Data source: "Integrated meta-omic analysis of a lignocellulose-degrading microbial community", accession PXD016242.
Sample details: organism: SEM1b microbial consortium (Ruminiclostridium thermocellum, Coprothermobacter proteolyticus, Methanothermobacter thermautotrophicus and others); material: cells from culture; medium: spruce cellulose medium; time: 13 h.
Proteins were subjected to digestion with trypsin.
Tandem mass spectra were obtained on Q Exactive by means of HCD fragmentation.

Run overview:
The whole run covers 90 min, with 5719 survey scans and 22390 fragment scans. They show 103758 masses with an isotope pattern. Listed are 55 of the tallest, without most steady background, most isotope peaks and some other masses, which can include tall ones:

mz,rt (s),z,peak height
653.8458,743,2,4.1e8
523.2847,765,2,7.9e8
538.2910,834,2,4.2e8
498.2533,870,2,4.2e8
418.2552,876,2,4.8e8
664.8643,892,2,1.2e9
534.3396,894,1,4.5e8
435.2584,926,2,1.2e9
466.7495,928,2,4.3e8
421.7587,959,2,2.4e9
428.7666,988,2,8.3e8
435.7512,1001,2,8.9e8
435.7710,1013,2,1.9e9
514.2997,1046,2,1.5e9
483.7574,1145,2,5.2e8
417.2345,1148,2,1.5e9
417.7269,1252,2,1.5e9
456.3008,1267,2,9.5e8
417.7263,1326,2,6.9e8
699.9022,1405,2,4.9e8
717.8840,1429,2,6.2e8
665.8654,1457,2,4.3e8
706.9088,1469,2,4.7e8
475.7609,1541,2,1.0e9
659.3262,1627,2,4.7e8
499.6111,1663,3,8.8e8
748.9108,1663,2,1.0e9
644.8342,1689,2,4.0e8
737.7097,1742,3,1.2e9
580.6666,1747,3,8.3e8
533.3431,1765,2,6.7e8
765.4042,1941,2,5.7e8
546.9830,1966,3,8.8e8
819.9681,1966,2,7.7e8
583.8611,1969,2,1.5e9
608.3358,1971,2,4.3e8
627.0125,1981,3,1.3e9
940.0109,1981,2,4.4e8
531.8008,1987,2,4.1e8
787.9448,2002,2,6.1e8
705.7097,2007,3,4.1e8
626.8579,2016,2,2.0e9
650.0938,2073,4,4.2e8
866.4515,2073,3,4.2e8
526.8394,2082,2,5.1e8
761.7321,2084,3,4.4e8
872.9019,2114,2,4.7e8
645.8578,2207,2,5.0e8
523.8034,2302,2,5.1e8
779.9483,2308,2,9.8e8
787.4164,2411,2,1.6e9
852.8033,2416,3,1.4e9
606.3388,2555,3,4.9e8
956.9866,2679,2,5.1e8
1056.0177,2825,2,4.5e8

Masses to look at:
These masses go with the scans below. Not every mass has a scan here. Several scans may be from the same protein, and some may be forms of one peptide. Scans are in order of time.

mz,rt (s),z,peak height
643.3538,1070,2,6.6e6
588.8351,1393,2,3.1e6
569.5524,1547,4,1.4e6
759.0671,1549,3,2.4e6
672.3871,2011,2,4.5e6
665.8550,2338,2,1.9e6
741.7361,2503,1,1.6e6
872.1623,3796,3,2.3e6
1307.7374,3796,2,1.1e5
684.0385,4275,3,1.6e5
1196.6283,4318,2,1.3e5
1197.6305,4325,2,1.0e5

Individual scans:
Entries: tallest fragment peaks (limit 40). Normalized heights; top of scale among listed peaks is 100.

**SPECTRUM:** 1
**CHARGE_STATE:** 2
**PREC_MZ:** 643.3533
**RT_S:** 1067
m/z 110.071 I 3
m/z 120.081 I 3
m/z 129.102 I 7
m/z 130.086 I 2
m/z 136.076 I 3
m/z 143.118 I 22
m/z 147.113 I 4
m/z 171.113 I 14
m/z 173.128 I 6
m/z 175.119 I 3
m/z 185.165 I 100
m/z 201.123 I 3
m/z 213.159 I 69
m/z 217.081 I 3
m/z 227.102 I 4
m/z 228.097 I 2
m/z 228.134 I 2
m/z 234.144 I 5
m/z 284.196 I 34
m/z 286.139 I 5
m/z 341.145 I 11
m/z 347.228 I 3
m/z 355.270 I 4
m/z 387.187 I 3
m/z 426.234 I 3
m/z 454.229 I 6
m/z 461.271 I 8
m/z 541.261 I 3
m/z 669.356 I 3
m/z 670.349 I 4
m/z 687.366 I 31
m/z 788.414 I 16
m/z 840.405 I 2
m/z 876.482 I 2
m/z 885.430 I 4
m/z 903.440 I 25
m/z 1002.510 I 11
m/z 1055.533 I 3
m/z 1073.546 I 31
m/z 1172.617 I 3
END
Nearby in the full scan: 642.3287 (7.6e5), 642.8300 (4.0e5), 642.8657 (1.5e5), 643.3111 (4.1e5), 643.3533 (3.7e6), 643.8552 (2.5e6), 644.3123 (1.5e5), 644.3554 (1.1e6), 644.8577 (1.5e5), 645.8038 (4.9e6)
First choice: IVAVDTPENLSK (prob. 0.99)
What each peak is: [(129.102, "y1-H2O"), (130.086, "y1-NH3"), (143.118, "internal VA-CO"), (147.113, "y1"), (171.113, "internal VA"), (173.128, "internal LS-CO"), (185.165, "a2"), (201.123, "internal LS"), (213.159, "b2"), (217.081, "internal DT"), (227.102, "internal PE"), (228.134, "internal NL"), (234.144, "y2"), (284.196, "b3"), (286.139, "internal AVD"), (341.145, "internal PEN"), (347.228, "y3"), (387.187, "internal AVDT"), (454.229, "internal PENL"), (461.271, "y4"), (541.261, "internal PENLS"), (669.356, "y6-H2O"), (687.366, "y6"), (788.414, "y7"), (885.430, "y8-H2O"), (903.440, "y8"), (1002.510, "y9"), (1055.533, "y10-H2O"), (1073.546, "y10"), (1172.617, "y11")]

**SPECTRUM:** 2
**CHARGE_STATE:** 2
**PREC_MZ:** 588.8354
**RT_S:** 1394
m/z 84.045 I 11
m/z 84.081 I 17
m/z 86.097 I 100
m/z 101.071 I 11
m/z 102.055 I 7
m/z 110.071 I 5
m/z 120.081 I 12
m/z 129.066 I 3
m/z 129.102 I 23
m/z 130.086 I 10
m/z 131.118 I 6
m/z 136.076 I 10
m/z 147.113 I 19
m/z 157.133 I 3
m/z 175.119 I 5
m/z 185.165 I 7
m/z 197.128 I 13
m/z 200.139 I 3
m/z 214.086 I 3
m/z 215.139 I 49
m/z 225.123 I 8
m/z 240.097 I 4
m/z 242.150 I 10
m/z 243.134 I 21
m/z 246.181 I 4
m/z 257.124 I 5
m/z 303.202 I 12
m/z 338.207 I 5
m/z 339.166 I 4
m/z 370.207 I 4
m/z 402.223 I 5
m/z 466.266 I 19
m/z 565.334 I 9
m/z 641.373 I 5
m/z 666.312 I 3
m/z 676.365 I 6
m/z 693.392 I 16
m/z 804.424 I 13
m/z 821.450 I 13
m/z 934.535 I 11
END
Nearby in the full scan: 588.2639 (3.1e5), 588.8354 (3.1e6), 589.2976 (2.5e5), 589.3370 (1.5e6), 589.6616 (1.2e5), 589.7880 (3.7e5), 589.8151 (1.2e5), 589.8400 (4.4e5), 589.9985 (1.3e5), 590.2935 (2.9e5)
First choice: ELIQQVYGVK (prob. 0.99)
What each peak is: [(84.045, "immonium E-H2O"), (84.081, "immonium K-NH3"), (86.097, "immonium L/I"), (101.071, "immonium Q"), (102.055, "a1"), (129.102, "y1-H2O"), (130.086, "y1-NH3"), (136.076, "immonium Y"), (147.113, "y1"), (215.139, "a2"), (225.123, "b2-H2O"), (242.150, "internal IQ"), (243.134, "b2"), (246.181, "y2"), (257.124, "internal QQ"), (303.202, "y3"), (338.207, "b3-H2O"), (370.207, "internal IQQ"), (466.266, "y4"), (565.334, "y5"), (676.365, "y6-NH3"), (693.392, "y6"), (804.424, "y7-NH3"), (821.450, "y7"), (934.535, "y8")]

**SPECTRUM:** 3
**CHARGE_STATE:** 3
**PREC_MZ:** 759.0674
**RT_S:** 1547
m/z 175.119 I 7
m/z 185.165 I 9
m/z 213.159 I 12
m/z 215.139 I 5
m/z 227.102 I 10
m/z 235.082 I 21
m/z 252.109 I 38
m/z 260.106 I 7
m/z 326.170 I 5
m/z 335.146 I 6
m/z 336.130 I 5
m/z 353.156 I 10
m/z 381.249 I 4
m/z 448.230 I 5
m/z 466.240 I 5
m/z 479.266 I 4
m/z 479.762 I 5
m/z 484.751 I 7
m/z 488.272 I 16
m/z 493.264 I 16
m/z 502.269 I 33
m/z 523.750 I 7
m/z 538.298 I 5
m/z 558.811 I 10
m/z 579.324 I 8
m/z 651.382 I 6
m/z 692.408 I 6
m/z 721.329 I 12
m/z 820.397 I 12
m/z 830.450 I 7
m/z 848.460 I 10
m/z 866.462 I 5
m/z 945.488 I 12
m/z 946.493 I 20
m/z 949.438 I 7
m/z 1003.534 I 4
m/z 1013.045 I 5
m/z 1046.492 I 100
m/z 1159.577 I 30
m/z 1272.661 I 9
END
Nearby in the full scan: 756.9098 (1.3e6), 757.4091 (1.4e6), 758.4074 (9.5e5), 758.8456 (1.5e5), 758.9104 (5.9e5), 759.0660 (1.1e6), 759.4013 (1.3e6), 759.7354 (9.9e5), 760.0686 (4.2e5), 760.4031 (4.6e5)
First choice: NHTIILSSHILPEVSAVC(cam)ER (prob. 0.99)
What each peak is: [(175.119, "y1"), (215.139, "internal TI"), (227.102, "internal PE"), (235.082, "b2-NH3"), (252.109, "b2"), (260.106, "internal VC(cam)"), (326.170, "internal PEV"), (335.146, "b3-H2O"), (336.130, "b3-NH3"), (353.156, "b3"), (448.230, "b4-H2O"), (466.240, "b4"), (493.264, "b9-H2O++"), (502.269, "b9++"), (523.750, "y9++"), (558.811, "b10++"), (579.324, "b5"), (692.408, "b6"), (721.329, "y6"), (820.397, "y7"), (848.460, "b8-H2O"), (949.438, "y8"), (1003.534, "b9"), (1046.492, "y9"), (1159.577, "y10"), (1272.661, "y11")]

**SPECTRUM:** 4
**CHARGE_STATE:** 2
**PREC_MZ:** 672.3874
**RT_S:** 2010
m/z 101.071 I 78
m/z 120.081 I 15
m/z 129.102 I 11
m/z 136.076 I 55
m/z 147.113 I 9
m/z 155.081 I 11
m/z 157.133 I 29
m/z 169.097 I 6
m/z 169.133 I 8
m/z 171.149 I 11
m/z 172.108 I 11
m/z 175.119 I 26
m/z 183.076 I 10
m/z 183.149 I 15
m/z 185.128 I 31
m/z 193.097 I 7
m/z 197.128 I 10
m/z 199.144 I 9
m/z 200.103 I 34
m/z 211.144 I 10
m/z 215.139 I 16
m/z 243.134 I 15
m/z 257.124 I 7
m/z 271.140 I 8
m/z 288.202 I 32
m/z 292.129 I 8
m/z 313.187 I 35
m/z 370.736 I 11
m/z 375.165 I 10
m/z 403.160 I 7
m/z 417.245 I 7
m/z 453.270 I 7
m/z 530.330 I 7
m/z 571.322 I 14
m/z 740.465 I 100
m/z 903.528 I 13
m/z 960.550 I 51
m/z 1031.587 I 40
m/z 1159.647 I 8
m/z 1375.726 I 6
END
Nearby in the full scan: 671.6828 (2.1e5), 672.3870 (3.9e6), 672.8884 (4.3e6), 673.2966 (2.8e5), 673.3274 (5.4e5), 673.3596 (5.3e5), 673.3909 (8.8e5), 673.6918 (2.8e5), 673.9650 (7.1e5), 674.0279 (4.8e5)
First choice: LAQAGYPILELR (prob. 0.99)
What each peak is: [(101.071, "immonium Q"), (136.076, "immonium Y"), (157.133, "a2"), (172.108, "internal AQ-CO"), (175.119, "y1"), (183.149, "internal PI-CO"), (185.128, "b2"), (200.103, "internal AQ"), (211.144, "internal PI"), (215.139, "internal LE-CO"), (243.134, "internal LE"), (257.124, "internal QAG"), (271.140, "internal AQA"), (288.202, "y2"), (292.129, "internal AGY"), (313.187, "b3"), (370.736, "y6++"), (417.245, "y3"), (453.270, "internal PILE"), (530.330, "y4"), (571.322, "y10-H2O++"), (740.465, "y6"), (903.528, "y7"), (960.550, "y8"), (1031.587, "y9"), (1159.647, "y10")]

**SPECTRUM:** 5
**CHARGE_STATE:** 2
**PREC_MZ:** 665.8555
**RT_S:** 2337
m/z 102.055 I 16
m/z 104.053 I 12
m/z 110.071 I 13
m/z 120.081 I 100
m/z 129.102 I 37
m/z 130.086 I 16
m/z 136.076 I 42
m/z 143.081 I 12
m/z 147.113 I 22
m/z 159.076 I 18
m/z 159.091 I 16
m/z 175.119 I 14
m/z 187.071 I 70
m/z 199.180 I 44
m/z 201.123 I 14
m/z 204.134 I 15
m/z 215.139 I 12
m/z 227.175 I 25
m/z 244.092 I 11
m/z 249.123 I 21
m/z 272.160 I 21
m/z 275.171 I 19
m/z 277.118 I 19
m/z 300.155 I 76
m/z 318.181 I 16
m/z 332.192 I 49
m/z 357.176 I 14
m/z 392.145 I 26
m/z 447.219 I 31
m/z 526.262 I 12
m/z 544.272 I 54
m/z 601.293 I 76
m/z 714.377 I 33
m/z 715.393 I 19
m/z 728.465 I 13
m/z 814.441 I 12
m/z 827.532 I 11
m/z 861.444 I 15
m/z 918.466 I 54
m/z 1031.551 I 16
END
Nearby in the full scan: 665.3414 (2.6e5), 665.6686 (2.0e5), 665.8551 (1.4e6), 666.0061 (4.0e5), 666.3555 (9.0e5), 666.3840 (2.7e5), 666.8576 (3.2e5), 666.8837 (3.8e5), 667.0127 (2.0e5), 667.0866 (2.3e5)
First choice: GEILGFLGPN(deam)GAGK (prob. 0.99)
What each peak is: [(102.055, "immonium E"), (120.081, "immonium F"), (129.102, "y1-H2O"), (130.086, "y1-NH3"), (147.113, "y1"), (159.076, "a2"), (187.071, "b2"), (199.180, "internal IL-CO"), (204.134, "y2"), (227.175, "internal IL"), (244.092, "internal N(deam)GA"), (272.160, "a3"), (275.171, "y3"), (300.155, "b3"), (318.181, "internal LGF"), (332.192, "y4"), (447.219, "y5"), (544.272, "y6"), (601.293, "y7"), (714.377, "y8"), (861.444, "y9"), (918.466, "y10"), (1031.551, "y11")]

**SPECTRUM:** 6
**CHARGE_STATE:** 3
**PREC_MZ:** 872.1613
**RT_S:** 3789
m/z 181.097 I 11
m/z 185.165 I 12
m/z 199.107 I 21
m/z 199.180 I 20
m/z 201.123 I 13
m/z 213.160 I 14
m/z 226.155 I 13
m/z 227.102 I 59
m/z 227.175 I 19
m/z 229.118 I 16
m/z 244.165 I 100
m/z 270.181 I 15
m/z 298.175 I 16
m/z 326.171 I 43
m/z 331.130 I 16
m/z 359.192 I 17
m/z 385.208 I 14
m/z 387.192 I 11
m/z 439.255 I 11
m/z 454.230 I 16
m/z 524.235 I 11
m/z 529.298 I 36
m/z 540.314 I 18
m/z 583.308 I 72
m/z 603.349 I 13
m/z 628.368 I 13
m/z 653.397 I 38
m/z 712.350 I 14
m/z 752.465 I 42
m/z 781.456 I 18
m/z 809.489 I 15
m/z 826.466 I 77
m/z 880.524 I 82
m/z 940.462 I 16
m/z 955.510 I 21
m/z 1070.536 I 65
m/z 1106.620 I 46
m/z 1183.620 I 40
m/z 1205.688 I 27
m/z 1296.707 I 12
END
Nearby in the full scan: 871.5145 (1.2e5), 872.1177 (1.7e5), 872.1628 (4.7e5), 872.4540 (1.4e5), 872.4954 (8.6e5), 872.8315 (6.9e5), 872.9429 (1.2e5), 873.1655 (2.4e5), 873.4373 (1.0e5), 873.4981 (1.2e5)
First choice: VGLAQALVGAPEVLILDEPTVGLDPK (prob. 0.99)
What each peak is: [(181.097, "internal PT-H2O"), (185.165, "internal LV-CO"), (199.107, "internal PT"), (199.180, "internal LI-CO"), (201.123, "internal TV"), (213.160, "internal LV"), (226.155, "y2-H2O"), (227.102, "internal PE"), (227.175, "internal LI"), (229.118, "internal EV"), (244.165, "y2"), (270.181, "b3"), (298.175, "internal PTV"), (326.171, "internal PEV"), (359.192, "y3"), (385.208, "internal VGLD"), (439.255, "internal PEVL"), (529.298, "y5"), (540.314, "b6"), (583.308, "y11-H2O++"), (628.368, "y6"), (653.397, "b7"), (752.465, "b8"), (809.489, "b9"), (826.466, "y8"), (880.524, "b10"), (955.510, "y9"), (1070.536, "y10"), (1106.620, "b12"), (1183.620, "y11"), (1205.688, "b13"), (1296.707, "y12")]

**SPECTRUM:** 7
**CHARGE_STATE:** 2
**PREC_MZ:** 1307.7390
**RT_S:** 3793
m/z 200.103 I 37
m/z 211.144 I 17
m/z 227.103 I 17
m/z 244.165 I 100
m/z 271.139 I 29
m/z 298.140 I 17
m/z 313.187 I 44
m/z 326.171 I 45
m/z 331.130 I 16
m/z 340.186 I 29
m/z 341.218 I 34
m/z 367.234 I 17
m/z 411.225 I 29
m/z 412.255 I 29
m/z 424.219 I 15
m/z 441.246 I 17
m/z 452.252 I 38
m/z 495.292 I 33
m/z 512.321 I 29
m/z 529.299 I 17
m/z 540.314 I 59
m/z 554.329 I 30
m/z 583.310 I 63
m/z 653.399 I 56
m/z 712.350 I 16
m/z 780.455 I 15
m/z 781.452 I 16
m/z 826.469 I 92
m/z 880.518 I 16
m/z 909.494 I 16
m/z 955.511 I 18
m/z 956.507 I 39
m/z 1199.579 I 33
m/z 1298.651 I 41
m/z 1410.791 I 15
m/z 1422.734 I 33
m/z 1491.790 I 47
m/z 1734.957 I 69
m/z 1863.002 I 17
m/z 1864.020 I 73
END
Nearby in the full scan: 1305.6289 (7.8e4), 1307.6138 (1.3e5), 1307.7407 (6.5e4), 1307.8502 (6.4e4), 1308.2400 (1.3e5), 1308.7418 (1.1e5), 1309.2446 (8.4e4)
Same neutral mass as scan 6, at another charge and at about the same time. The peaks in common include that scan's b6, b7, b10, y2, y5, y8 and y9.
First choice: VGLAQALVGAPEVLILDEPTVGLDPK (prob. 0.90)
What each peak is: [(244.165, "y2"), (271.139, "internal AQA"), (298.140, "internal APE"), (313.187, "internal LAQ"), (326.171, "internal PEV"), (341.218, "b4"), (412.255, "internal QALV"), (452.252, "b5-NH3"), (512.321, "a6"), (529.299, "y5"), (540.314, "b6"), (583.310, "internal PTVGLD"), (653.399, "b7"), (826.469, "y8"), (880.518, "b10"), (955.511, "y9"), (1734.957, "y16"), (1863.002, "y18")]

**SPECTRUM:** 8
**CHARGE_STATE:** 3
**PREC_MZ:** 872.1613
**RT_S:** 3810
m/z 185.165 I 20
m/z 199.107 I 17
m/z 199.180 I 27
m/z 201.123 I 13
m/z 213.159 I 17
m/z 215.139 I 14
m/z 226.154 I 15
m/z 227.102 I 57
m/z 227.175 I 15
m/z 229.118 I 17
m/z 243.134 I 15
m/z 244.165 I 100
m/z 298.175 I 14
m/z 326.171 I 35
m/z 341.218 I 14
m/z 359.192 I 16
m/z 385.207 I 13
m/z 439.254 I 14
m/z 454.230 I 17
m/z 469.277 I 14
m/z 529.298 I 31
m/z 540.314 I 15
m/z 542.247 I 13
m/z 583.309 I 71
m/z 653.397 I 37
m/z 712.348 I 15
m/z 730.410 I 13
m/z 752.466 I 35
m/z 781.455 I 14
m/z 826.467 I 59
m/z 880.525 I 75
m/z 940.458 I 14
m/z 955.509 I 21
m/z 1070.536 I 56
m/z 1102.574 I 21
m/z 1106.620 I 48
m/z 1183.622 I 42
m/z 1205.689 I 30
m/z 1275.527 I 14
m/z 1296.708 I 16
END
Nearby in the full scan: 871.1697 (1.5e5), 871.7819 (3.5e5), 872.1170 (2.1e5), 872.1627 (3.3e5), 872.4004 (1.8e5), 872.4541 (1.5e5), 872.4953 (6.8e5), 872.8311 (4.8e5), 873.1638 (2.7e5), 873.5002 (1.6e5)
Same precursor as scan 6 and at about the same time. Recurring here: scan 6's y2, y3, y5, y8, y9, y10, y11 and y12.
First choice: VGLAQALVGAPEVLILDEPTVGLDPK (prob. 0.99)
What each peak is: [(185.165, "internal LV-CO"), (199.107, "internal PT"), (199.180, "internal LI-CO"), (201.123, "internal TV"), (213.159, "internal LV"), (226.154, "y2-H2O"), (227.102, "internal PE"), (227.175, "internal LI"), (229.118, "internal EV"), (244.165, "y2"), (298.175, "internal PTV"), (326.171, "internal PEV"), (341.218, "b4"), (359.192, "y3"), (385.207, "internal VGLD"), (439.254, "internal PEVL"), (469.277, "b5"), (529.298, "y5"), (540.314, "b6"), (583.309, "y11-H2O++"), (653.397, "b7"), (752.466, "b8"), (826.467, "y8"), (880.525, "b10"), (955.509, "y9"), (1070.536, "y10"), (1106.620, "b12"), (1183.622, "y11"), (1205.689, "b13"), (1296.708, "y12")]

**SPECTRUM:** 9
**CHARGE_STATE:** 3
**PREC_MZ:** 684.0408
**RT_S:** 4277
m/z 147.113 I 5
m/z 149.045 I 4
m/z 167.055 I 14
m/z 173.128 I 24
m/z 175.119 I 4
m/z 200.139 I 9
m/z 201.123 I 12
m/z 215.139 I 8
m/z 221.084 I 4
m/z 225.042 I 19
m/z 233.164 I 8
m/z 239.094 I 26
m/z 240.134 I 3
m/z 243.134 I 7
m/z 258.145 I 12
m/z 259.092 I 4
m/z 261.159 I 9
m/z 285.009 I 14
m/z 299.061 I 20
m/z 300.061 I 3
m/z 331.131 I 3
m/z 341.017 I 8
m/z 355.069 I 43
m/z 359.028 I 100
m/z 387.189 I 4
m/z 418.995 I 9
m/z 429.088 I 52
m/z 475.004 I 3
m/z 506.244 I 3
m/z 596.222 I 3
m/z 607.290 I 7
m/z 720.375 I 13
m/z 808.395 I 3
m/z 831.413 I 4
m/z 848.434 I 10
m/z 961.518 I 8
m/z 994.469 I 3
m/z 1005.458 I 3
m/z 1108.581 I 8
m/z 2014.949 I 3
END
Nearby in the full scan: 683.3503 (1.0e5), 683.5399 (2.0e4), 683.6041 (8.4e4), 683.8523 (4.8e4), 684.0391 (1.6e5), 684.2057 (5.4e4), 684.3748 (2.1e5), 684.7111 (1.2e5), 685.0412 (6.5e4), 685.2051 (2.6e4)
First choice: SLGLSLEEIFLQLTTEEK (prob. 0.90)
What each peak is: [(147.113, "y1"), (173.128, "a2"), (201.123, "b2"), (240.134, "b3-H2O"), (258.145, "b3"), (387.189, "y3-H2O"), (506.244, "y4"), (607.290, "y5"), (720.375, "y6"), (831.413, "y7-NH3"), (848.434, "y7"), (961.518, "y8"), (1108.581, "y9")]

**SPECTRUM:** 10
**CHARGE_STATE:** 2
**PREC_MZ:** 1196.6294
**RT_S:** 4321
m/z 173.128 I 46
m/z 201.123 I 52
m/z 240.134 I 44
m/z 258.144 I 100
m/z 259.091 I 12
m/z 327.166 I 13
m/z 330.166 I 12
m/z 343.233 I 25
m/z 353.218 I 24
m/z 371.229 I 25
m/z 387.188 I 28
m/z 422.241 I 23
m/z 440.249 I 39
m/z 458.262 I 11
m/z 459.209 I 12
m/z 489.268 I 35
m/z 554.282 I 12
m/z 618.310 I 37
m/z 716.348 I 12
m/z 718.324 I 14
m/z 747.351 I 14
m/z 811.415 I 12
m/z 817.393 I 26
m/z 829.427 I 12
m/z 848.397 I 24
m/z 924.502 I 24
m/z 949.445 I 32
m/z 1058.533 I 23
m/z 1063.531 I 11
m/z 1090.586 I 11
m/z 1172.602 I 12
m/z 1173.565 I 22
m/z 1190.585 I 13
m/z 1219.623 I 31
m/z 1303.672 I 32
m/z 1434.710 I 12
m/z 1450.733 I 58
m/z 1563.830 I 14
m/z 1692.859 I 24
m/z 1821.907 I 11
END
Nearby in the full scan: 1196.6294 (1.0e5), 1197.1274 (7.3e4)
Compared with scan 9, this peptide measures about 342.14 Da heavier. Shared peaks include scan 9's b2 and b3. Moved by the same mass: that scan's y1 to 489.268 (y4 here), y4 to 848.397 (y7 here), y5 to 949.445 (y8 here), y7 to 1190.585 (y10 here), y8 to 1303.672 (y11 here).
First choice: SLGLSLEEIFLQLTTEEKEVN (prob. 0.99)
What each peak is: [(173.128, "a2"), (201.123, "b2"), (240.134, "b3-H2O"), (258.144, "b3"), (259.091, "internal EE"), (330.166, "internal SLE"), (343.233, "a4"), (353.218, "b4-H2O"), (371.229, "b4"), (387.188, "internal EEK"), (440.249, "b5-H2O"), (458.262, "b5"), (459.209, "internal SLEE"), (489.268, "y4"), (618.310, "y5"), (747.351, "y6"), (811.415, "b8-H2O"), (829.427, "b8"), (848.397, "y7"), (924.502, "b9-H2O"), (949.445, "y8"), (1173.565, "y10-NH3"), (1190.585, "y10"), (1303.672, "y11"), (1450.733, "y12"), (1563.830, "y13"), (1692.859, "y14"), (1821.907, "y15")]

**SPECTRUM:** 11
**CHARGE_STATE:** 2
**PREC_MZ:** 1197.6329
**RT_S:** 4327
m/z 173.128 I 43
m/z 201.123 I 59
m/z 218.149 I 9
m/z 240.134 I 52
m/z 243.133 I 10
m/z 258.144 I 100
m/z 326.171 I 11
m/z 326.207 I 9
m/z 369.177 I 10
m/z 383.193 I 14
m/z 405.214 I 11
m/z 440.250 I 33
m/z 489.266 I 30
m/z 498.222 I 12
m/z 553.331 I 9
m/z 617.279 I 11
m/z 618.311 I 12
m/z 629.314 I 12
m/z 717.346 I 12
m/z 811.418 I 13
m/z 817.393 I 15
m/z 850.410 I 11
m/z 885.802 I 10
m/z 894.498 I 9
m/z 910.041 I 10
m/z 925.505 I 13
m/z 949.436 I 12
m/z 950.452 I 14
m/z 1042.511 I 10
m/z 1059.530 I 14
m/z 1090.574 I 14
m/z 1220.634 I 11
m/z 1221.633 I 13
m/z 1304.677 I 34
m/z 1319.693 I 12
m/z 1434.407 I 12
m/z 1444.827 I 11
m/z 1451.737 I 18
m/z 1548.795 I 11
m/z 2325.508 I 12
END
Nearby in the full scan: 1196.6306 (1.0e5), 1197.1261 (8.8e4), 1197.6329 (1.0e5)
First choice: SLGLSLEEIFLQ(deam)LTTEEKEVN isolated at M+1 (prob. 0.55); alternatively SLGLSLEEIFLQLTTEEKEVN isolated at M+2 (prob. 0.35)
What each peak is under the best match: [(173.128, "a2"), (201.123, "b2"), (240.134, "b3-H2O"), (243.133, "internal LE"), (258.144, "b3"), (440.250, "b5-H2O"), (489.266, "y4"), (553.331, "b6-H2O"), (618.311, "y5"), (811.418, "b8-H2O"), (949.436, "y8"), (1059.530, "y18-H2O++"), (1304.677, "y11"), (1451.737, "y12")]

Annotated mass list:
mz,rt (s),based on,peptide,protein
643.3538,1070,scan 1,IVAVDTPENLSK,ABC transporter-like protein (L7VMQ3)
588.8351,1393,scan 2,ELIQQVYGVK,ABC transporter-like protein (L7VMQ3)
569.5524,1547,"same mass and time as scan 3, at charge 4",NHTIILSSHILPEVSAVC(cam)ER,ABC transporter-like protein (L7VMQ3)
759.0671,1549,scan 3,NHTIILSSHILPEVSAVC(cam)ER,ABC transporter-like protein (L7VMQ3)
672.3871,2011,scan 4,LAQAGYPILELR,ABC transporter-like protein (L7VMQ3)
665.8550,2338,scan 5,GEILGFLGPN(deam)GAGK,ABC transporter-like protein (L7VMQ3)
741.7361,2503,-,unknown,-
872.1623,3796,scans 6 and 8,VGLAQALVGAPEVLILDEPTVGLDPK,ABC transporter-like protein (L7VMQ3)
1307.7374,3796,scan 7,VGLAQALVGAPEVLILDEPTVGLDPK,ABC transporter-like protein (L7VMQ3)
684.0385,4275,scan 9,SLGLSLEEIFLQLTTEEK,ABC transporter-like protein (L7VMQ3)
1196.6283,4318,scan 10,SLGLSLEEIFLQLTTEEKEVN,ABC transporter-like protein (L7VMQ3)
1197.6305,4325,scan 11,SLGLSLEEIFLQ(deam)LTTEEKEVN isolated at M+1 (uncertain),ABC transporter-like protein (L7VMQ3)

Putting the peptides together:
- Scans 1, 2, 3, 4, 5, 6, 7, 8, 9, 10 and 11: 8 peptides of ABC transporter-like protein (Cst_c09360, L7VMQ3, Thermoclostridium stercorarium). These scans cover residues 27-40, 141-166, 181-200, 209-220, 241-250 and 283-315 of its 315 residues.